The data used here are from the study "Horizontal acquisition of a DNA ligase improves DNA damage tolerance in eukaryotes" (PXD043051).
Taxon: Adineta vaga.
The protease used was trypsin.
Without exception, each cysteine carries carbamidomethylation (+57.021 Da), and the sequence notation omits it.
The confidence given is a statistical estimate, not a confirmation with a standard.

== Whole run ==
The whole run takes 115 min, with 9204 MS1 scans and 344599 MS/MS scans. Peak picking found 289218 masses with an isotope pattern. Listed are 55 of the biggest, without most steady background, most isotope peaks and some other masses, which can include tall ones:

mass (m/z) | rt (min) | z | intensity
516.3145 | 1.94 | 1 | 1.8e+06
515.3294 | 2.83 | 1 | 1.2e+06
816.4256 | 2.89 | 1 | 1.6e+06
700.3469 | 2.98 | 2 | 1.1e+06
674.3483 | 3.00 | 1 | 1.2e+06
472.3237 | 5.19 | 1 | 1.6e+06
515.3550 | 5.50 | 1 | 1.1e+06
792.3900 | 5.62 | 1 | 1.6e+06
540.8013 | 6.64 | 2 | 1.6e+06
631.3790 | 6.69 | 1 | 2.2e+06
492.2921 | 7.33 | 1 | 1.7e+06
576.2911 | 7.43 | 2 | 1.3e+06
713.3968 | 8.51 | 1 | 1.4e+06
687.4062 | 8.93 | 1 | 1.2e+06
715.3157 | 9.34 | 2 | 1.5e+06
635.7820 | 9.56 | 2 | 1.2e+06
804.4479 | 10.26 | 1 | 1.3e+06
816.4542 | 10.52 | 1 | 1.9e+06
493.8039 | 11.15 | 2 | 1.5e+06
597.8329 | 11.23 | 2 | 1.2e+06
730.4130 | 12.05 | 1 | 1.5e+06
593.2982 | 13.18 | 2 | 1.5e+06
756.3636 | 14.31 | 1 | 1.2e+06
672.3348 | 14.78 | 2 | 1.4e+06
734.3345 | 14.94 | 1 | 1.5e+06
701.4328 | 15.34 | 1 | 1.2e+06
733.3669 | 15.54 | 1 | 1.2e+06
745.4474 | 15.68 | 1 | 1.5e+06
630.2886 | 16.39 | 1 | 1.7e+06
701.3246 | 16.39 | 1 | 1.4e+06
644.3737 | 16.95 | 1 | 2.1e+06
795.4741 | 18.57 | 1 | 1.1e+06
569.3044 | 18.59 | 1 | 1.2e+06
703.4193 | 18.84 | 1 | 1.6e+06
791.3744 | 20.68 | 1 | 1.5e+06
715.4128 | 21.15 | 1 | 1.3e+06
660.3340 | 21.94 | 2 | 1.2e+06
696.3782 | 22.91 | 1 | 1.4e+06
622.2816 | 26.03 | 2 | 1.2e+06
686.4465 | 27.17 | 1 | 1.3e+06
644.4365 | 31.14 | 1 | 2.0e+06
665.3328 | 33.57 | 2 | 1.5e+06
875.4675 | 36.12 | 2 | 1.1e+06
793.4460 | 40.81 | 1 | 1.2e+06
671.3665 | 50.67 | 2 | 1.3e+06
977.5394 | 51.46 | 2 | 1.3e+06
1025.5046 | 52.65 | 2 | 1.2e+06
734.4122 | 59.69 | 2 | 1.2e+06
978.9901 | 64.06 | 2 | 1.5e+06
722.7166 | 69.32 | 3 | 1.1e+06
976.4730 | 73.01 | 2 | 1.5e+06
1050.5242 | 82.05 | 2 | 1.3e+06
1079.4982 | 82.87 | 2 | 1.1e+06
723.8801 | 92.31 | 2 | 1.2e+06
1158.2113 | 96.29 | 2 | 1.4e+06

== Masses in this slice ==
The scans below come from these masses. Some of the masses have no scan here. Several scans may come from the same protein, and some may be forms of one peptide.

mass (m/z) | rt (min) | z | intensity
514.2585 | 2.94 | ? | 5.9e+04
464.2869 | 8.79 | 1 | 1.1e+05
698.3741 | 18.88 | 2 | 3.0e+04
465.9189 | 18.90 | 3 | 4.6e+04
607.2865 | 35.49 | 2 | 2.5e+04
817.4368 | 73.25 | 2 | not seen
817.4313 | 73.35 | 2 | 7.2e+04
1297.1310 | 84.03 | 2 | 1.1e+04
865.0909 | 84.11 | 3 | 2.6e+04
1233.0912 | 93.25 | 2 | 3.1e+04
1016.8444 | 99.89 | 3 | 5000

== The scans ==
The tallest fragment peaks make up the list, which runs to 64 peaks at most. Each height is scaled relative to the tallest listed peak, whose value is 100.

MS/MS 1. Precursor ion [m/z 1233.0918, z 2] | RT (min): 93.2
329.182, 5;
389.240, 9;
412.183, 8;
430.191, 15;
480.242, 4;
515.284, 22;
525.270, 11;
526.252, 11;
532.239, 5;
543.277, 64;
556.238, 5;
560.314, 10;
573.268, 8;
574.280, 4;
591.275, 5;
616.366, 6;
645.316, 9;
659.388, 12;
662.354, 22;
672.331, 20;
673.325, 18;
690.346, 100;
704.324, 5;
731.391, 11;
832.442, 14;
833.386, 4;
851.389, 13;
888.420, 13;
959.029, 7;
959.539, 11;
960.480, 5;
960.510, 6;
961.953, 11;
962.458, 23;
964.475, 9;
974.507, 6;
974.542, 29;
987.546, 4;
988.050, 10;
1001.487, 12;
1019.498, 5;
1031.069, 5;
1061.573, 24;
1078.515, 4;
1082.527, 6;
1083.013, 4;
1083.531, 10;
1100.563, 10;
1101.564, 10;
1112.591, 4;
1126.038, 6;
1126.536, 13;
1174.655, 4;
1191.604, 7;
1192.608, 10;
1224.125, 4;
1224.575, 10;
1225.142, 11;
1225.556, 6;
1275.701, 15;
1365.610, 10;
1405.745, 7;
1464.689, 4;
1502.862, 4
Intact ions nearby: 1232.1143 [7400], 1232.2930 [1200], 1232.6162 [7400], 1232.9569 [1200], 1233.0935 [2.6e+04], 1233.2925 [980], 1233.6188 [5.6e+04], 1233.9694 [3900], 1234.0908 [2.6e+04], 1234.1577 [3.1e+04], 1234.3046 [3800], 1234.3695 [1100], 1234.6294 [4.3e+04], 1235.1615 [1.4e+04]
Peaks accounted for: 389.240 y3; 616.366 y5; 731.391 y6; 832.442 y7; 960.510 y8; 1365.610 y11; 1464.689 y12; 888.420 y15++; 961.953 y16++; 1082.527 y18++; 1126.038 y19++; 430.191 b4; 543.277 b5; 690.346 b6; 1001.487 b9; 1100.563 b10; 412.183 b4-H2O; 525.270 b5-H2O; 526.252 b5-NH3; 672.331 b6-H2O; 673.325 b6-NH3; 1083.531 b10-NH3; 515.284 a5; 662.354 a6; 1224.575 parent-NH3++; 329.182 SQL internal; 962.458 y16++ 13C; 1101.564 b10 13C; 1126.536 y19++ 13C
Sequence: DVSQLFPDVVNCMQTDNLELK (prob. 0.99)
From: AP complex subunit beta (EDS130_LOCUS4006, A0A813RH00, Adineta ricciae)

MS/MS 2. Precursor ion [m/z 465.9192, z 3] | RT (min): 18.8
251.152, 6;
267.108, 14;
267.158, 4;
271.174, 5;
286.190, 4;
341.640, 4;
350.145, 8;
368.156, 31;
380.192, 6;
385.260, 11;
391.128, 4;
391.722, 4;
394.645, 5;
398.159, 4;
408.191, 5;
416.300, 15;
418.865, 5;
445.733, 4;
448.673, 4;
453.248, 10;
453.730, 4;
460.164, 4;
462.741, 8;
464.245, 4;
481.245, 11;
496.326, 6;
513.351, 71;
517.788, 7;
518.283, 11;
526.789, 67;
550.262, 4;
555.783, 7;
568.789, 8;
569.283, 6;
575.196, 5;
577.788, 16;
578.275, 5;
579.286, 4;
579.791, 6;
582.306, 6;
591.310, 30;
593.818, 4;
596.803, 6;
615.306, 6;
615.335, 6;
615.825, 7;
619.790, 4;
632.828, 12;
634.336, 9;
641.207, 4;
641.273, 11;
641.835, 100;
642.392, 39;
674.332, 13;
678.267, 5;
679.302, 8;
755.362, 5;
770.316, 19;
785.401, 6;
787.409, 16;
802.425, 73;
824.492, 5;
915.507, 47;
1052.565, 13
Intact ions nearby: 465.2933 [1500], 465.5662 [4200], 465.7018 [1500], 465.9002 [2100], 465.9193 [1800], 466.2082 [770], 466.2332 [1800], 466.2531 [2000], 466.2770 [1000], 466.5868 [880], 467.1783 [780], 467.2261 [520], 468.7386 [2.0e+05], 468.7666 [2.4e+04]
Peaks accounted for: 416.300 y3; 513.351 y4; 642.392 y5; 802.425 y6; 915.507 y7; 1052.565 y8; 526.789 y8++; 591.310 y9++; 641.835 y10++; 481.245 b4; 286.190 y2-NH3; 496.326 y4-NH3; 785.401 y6-NH3; 517.788 y8-H2O++; 518.283 y8-NH3++; 582.306 y9-H2O++; 632.828 y10-H2O++; 453.248 a4; 251.152 HL internal; 267.108 EH internal; 350.145 TEH-H2O internal; 368.156 TEH internal; 380.192 EHL internal
Sequence: ITEHLCEPLRK (prob. 0.99)
From: AP complex subunit beta (EDS130_LOCUS4006, A0A813RH00, Adineta ricciae)

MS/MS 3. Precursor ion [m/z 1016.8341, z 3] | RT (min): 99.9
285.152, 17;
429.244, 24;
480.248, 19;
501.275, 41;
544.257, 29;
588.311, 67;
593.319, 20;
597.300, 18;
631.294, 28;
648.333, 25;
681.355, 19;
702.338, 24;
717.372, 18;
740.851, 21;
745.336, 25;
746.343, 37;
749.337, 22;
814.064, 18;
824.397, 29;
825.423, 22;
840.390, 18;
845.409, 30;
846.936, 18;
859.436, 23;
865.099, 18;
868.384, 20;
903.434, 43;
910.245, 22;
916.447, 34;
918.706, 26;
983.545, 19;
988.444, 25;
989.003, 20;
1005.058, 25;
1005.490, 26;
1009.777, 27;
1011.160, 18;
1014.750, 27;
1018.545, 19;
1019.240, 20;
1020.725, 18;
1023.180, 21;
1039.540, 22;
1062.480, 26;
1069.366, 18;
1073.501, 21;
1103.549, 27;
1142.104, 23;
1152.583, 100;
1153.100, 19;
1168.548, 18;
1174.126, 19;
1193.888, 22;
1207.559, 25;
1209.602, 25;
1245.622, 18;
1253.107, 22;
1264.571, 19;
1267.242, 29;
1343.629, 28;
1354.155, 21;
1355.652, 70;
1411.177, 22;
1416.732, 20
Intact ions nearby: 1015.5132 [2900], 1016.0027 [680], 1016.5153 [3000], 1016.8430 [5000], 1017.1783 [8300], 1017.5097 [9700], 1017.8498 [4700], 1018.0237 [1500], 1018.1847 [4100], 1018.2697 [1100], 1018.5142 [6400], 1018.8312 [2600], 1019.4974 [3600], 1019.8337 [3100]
Peaks accounted for: 501.275 y4; 588.311 y5; 845.409 y7; 916.447 y8; 846.936 y16++; 989.003 y19++; 1152.583 y22++; 1209.602 y23++; 1253.107 y24++; 1354.155 y26++; 544.257 b5; 631.294 b6; 745.336 b7; 1011.160 parent-NH3+++
Sequence: DLISDSNPMVVANAVAALSEIAEQSPQTR + a sodium ion in place of a proton (+21.982 Da) (site open) (prob. 0.40); else anything else (prob. 0.60)
From: a variant or close relative of AP complex subunit beta (EDS130_LOCUS4006, A0A813RH00, Adineta ricciae), if the peptide is right

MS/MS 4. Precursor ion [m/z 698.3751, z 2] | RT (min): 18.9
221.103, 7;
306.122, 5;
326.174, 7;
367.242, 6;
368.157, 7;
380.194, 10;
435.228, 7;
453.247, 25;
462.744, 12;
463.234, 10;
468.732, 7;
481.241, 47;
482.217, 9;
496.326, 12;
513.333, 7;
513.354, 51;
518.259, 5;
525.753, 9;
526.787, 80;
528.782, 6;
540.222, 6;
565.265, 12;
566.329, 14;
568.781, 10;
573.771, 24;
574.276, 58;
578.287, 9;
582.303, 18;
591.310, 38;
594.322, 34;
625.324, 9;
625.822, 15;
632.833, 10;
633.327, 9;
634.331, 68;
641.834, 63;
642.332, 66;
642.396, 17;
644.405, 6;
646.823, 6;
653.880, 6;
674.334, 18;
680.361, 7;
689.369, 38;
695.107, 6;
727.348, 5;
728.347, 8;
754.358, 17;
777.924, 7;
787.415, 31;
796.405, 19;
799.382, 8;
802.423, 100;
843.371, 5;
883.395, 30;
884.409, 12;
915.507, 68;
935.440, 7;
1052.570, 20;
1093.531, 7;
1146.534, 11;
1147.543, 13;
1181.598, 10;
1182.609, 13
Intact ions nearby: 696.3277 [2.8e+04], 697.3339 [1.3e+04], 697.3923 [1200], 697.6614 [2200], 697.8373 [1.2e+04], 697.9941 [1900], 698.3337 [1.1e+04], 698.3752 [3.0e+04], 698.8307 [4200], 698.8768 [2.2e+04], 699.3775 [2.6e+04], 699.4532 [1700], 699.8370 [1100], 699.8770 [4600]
The same neutral mass as scan 2, at another charge and at about the same time. Recurring here: scan 2's y4, y5, y6, y7, y8, y8++, y9++ and y10++.
Peaks accounted for: 513.354 y4; 642.396 y5; 802.423 y6; 915.507 y7; 1052.570 y8; 526.787 y8++; 1181.598 y9; 591.310 y9++; 641.834 y10++; 481.241 b4; 594.322 b5; 754.358 b6; 883.395 b7; 1093.531 b9; 625.324 b10++; 496.326 y4-NH3; 582.303 y9-H2O++; 632.833 y10-H2O++; 633.327 y10-NH3++; 326.174 b3-H2O; 463.234 b4-H2O; 453.247 a4; 566.329 a5; 689.369 parent-H2O++; 368.157 TEH internal; 380.194 EHL internal; 540.222 EHLC internal; 642.332 y10++ 13C; 1182.609 y9 13C
Sequence: ITEHLCEPLRK (prob. 0.99)
From: AP complex subunit beta (EDS130_LOCUS4006, A0A813RH00, Adineta ricciae)

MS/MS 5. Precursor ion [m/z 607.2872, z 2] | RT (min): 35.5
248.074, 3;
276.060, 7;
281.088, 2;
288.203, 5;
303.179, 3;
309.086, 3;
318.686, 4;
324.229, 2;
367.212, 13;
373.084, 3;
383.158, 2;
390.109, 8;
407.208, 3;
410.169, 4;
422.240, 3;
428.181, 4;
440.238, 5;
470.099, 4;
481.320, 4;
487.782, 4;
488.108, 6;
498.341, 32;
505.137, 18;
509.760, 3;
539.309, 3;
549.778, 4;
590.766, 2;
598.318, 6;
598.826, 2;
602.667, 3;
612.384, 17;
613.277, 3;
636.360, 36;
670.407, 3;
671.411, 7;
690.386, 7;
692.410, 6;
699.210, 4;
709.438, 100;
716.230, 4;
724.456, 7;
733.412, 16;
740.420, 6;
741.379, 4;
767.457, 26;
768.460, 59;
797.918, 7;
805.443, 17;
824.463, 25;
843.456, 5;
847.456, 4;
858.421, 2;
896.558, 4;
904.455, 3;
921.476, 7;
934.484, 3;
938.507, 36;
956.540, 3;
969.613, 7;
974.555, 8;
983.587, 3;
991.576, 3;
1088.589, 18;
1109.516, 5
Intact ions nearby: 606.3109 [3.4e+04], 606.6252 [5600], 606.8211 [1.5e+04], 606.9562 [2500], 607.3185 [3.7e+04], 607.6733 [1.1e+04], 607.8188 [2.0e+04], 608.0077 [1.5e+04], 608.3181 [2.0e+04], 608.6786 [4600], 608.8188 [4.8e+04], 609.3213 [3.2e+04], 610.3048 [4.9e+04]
Peaks accounted for: 288.203 y2; 498.341 y4; 612.384 y5; 709.438 y6; 824.463 y7; 938.507 y8; 549.778 y9++; 390.109 b3; 505.137 b4; 716.230 b6; 692.410 y6-NH3; 921.476 y8-NH3; 373.084 b3-NH3; 488.108 b4-NH3; 699.210 b6-NH3; 324.229 PLI internal; 422.240 PNPL internal
Sequence: DCNDPNPLIR (prob. 0.99)
From: AP complex subunit beta (EDS130_LOCUS4006, A0A813RH00, Adineta ricciae)

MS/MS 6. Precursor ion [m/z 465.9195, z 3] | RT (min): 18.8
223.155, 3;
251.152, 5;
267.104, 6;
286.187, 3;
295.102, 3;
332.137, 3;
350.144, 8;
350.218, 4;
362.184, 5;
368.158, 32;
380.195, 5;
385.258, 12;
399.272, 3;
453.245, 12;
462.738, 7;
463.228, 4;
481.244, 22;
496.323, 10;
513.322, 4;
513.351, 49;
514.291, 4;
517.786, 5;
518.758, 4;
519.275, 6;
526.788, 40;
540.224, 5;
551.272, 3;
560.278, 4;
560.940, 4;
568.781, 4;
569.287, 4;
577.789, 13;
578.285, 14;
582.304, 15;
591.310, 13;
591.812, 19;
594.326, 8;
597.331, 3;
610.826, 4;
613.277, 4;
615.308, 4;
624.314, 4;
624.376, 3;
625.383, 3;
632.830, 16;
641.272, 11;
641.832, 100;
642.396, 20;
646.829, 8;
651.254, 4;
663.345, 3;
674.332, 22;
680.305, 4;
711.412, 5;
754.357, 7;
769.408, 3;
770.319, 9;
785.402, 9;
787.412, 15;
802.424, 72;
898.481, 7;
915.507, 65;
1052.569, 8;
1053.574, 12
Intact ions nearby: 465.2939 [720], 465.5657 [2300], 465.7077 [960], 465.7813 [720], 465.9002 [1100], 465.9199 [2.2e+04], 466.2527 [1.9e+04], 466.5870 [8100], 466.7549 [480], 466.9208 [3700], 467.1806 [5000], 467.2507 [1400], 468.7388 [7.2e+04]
Same precursor as scan 2 and at about the same time. Recurring here: scan 2's y4, y5, y6, y7, y8, y8++, y9++ and y10++.
Peaks accounted for: 513.351 y4; 642.396 y5; 802.424 y6; 915.507 y7; 1052.569 y8; 526.788 y8++; 591.310 y9++; 641.832 y10++; 481.244 b4; 594.326 b5; 754.357 b6; 286.187 y2-NH3; 399.272 y3-NH3; 496.323 y4-NH3; 785.402 y6-NH3; 898.481 y7-NH3; 517.786 y8-H2O++; 582.304 y9-H2O++; 632.830 y10-H2O++; 463.228 b4-H2O; 453.245 a4; 223.155 HL-CO internal; 251.152 HL internal; 350.144 TEH-H2O internal; 362.184 EHL-H2O internal; 368.158 TEH internal; 380.195 EHL internal; 540.224 EHLC internal; 591.812 y9++ 13C
Sequence: ITEHLCEPLRK (prob. 0.99)
From: AP complex subunit beta (EDS130_LOCUS4006, A0A813RH00, Adineta ricciae)

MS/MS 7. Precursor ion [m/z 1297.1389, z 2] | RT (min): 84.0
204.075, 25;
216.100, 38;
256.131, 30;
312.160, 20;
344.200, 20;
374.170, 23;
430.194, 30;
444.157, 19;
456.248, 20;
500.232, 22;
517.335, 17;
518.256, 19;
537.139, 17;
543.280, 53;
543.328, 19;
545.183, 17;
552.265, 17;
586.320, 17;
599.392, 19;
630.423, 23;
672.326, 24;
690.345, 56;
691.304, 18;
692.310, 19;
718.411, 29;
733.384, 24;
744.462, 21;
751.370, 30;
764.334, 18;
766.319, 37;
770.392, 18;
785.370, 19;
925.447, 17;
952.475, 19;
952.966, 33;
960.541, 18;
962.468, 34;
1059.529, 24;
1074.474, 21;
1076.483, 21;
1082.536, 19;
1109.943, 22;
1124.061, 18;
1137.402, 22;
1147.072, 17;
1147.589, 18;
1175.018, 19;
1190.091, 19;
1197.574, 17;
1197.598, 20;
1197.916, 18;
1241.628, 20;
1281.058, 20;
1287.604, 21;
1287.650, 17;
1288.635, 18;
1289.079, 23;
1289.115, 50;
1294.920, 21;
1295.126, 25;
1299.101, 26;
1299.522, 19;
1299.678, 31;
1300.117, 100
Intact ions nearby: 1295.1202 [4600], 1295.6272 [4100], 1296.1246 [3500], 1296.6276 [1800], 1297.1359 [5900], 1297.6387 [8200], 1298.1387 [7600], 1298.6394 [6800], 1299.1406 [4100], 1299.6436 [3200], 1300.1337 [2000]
Relative to scan 1, this peptide measures about 128.09 Da heavier. Recurring here: scan 1's b4, b5 and b6. Shifted by that mass, divided by the ion's charge: scan 1's y3 to 517.335 (y4 here), y5 to 744.462 (y6 here), y7 to 960.541 (y8 here), y15++ to 952.475 (y16++ here), y19++ to 1190.091 (y20++ here).
Peaks accounted for: 517.335 y4; 630.423 y5; 744.462 y6; 960.541 y8; 952.475 y16++; 1082.536 y18++; 1190.091 y20++; 430.194 b4; 543.280 b5; 690.345 b6; 1197.574 b11-NH3; 1288.635 parent-NH3++
Sequence: DVSQLFPDVVNCMQTDNLELKK (prob. 0.90)
From: AP complex subunit beta (EDS130_LOCUS4006, A0A813RH00, Adineta ricciae)

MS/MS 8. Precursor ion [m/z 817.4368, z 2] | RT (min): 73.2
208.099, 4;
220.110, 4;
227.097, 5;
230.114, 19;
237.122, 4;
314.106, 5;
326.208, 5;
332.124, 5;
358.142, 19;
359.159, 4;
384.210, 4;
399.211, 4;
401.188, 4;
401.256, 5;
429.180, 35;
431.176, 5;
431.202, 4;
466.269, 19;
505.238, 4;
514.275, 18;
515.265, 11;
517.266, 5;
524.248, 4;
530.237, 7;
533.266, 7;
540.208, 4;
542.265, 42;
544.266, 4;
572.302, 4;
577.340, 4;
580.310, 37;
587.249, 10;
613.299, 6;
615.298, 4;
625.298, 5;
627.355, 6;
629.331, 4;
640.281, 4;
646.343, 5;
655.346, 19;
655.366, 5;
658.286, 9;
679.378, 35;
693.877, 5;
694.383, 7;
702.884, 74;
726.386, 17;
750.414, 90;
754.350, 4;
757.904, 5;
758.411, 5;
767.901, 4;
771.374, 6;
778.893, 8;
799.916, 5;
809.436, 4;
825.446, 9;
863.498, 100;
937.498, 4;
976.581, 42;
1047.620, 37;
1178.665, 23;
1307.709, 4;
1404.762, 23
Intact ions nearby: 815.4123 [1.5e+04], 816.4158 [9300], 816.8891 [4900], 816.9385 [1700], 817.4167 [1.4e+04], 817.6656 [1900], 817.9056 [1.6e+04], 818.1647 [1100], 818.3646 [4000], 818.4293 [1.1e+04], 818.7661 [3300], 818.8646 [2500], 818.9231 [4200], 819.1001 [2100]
Peaks accounted for: 466.269 y4; 580.310 y5; 679.378 y6; 750.414 y7; 863.498 y8; 976.581 y9; 1047.620 y10; 1178.665 y11; 1307.709 y12; 1404.762 y13; 702.884 y13++; 230.114 b2; 587.249 b5; 658.286 b6; 771.374 b7; 693.877 y13-H2O++; 757.904 y14-H2O++; 640.281 b6-H2O; 754.350 b7-NH3; 358.142 PEM internal; 429.180 PEMA internal; 542.265 PEMAI internal; 655.346 PEMAIL internal; 694.383 y13-H2O++ 13C; 758.411 y14-H2O++ 13C
Sequence: TQPEMAILAVNTFAK (prob. 0.99)
From: AP complex subunit beta (EDS130_LOCUS4006, A0A813RH00, Adineta ricciae)

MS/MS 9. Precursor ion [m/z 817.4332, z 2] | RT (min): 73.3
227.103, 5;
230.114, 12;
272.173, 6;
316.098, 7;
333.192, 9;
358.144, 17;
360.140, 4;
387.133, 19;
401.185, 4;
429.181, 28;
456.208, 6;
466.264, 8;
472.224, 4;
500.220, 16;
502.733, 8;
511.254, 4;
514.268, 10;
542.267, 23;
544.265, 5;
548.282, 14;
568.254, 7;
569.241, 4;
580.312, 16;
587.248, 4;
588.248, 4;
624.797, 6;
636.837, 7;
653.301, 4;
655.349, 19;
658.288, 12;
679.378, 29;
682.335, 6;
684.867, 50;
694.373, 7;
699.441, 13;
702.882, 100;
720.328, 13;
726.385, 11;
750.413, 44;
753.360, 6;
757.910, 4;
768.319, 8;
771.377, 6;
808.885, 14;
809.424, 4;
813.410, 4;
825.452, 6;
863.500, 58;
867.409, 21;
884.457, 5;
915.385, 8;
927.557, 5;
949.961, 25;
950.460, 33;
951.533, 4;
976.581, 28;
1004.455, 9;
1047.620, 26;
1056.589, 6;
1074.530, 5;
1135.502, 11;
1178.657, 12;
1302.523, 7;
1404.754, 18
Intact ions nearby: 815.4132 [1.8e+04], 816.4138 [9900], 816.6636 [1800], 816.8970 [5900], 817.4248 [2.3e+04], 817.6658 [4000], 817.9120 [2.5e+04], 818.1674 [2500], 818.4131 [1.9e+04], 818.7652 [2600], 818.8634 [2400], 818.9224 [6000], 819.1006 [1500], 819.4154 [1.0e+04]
The same precursor as scan 8 and at about the same time. Shared peaks include scan 8's y6, y7, y8, y9, y10, y11, y13 and y13++.
Peaks accounted for: 466.264 y4; 580.312 y5; 679.378 y6; 750.413 y7; 863.500 y8; 976.581 y9; 1047.620 y10; 1178.657 y11; 1404.754 y13; 702.882 y13++; 230.114 b2; 456.208 b4; 587.248 b5; 658.288 b6; 771.377 b7; 884.457 b8; 694.373 y13-NH3++; 757.910 y14-H2O++; 569.241 b5-H2O; 753.360 b7-H2O; 227.103 PE internal; 358.144 PEM internal; 429.181 PEMA internal; 542.267 PEMAI internal; 655.349 PEMAIL internal
Sequence: TQPEMAILAVNTFAK (prob. 0.99)
From: AP complex subunit beta (EDS130_LOCUS4006, A0A813RH00, Adineta ricciae)

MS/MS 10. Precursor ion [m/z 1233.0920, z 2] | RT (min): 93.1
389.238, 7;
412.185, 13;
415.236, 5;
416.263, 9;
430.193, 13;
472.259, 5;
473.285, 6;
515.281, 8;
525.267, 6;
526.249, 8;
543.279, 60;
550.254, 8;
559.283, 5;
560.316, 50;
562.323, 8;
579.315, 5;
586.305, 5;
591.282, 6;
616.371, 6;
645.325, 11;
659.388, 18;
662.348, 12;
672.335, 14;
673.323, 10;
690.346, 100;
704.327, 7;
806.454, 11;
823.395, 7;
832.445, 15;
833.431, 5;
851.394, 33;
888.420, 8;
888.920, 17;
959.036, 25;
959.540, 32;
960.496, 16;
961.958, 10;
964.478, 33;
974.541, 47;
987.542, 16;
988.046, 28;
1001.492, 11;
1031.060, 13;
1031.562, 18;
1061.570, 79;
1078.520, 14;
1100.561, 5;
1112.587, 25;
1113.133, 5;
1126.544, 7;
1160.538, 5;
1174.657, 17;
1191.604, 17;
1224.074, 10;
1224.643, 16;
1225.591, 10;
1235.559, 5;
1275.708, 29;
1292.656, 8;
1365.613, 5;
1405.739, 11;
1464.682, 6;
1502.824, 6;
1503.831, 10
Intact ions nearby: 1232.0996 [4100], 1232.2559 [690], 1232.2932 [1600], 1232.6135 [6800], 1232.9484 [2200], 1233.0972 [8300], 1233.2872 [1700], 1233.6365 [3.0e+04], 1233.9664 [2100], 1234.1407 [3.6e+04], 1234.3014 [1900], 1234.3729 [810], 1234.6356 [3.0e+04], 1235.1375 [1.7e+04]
The same precursor as scan 1 and at about the same time. The peaks in common include that scan's y3, y5, y7, y8, y11, y12, y15++ and y16++.
Peaks accounted for: 389.238 y3; 616.371 y5; 832.445 y7; 960.496 y8; 1365.613 y11; 1464.682 y12; 888.420 y15++; 961.958 y16++; 430.193 b4; 543.279 b5; 690.346 b6; 1001.492 b9; 1100.561 b10; 412.185 b4-H2O; 525.267 b5-H2O; 526.249 b5-NH3; 672.335 b6-H2O; 673.323 b6-NH3; 515.281 a5; 662.348 a6; 1224.074 parent-H2O++; 888.920 y15++ 13C
Sequence: DVSQLFPDVVNCMQTDNLELK (prob. 0.90)
From: AP complex subunit beta (EDS130_LOCUS4006, A0A813RH00, Adineta ricciae)

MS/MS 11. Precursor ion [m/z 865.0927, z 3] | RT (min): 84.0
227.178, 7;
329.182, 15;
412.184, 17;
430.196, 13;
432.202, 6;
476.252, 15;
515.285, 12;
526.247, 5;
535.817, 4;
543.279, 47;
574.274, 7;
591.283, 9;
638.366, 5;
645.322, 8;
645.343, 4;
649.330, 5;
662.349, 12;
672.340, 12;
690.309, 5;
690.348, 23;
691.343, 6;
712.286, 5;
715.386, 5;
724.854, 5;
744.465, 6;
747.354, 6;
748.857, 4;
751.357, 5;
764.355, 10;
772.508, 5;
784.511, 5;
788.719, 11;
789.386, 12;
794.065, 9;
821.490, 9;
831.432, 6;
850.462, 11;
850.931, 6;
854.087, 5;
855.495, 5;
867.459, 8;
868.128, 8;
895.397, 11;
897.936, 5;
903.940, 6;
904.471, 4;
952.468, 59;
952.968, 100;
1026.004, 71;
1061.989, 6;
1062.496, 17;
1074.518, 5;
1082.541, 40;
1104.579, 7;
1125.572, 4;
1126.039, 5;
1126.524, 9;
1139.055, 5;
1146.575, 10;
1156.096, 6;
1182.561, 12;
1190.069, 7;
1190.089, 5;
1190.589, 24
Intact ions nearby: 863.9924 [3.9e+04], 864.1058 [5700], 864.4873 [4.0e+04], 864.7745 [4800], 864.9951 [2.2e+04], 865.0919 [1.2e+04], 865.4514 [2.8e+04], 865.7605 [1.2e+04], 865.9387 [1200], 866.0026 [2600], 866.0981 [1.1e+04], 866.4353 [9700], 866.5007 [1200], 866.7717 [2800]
Same neutral mass as scan 7, at another charge and at about the same time. Shared peaks include scan 7's b4, b5, b6, y6, y16++, y18++ and y20++.
Peaks accounted for: 744.465 y6; 747.354 y12++; 903.940 y15++; 952.468 y16++; 1026.004 y17++; 1082.541 y18++; 1146.575 y19++; 1190.089 y20++; 430.196 b4; 543.279 b5; 690.348 b6; 412.184 b4-H2O; 526.247 b5-NH3; 672.340 b6-H2O; 515.285 a5; 662.349 a6; 329.182 SQL internal; 476.252 SQLF internal; 952.968 y16++ 13C
Sequence: DVSQLFPDVVNCMQTDNLELKK (prob. 0.90)
From: AP complex subunit beta (EDS130_LOCUS4006, A0A813RH00, Adineta ricciae)

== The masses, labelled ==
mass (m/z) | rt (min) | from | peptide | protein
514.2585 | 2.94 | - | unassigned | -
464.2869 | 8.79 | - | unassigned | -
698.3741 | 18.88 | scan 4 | ITEHLCEPLRK | AP complex subunit beta (A0A813RH00)
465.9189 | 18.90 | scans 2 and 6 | ITEHLCEPLRK | AP complex subunit beta (A0A813RH00)
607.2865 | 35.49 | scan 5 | DCNDPNPLIR | AP complex subunit beta (A0A813RH00)
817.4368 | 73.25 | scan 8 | TQPEMAILAVNTFAK | AP complex subunit beta (A0A813RH00)
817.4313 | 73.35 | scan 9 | TQPEMAILAVNTFAK | AP complex subunit beta (A0A813RH00)
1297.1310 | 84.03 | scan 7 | DVSQLFPDVVNCMQTDNLELKK | AP complex subunit beta (A0A813RH00)
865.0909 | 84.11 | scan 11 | DVSQLFPDVVNCMQTDNLELKK | AP complex subunit beta (A0A813RH00)
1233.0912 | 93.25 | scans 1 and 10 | DVSQLFPDVVNCMQTDNLELK | AP complex subunit beta (A0A813RH00)
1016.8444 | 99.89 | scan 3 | DLISDSNPMVVANAVAALSEIAEQSPQTR + a sodium ion in place of a proton (+21.982 Da) (site open) (only a guess) | a variant or close relative of AP complex subunit beta (A0A813RH00), if the peptide is right

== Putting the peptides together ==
- Scans 1, 2, 4, 5, 6, 7, 8, 9, 10 and 11: 5 peptides of AP complex subunit beta (EDS130_LOCUS4006, A0A813RH00, Adineta ricciae). These scans cover residues 45-66, 78-102 and 117-127 of its 977 residues. Scan 3 may belong here too.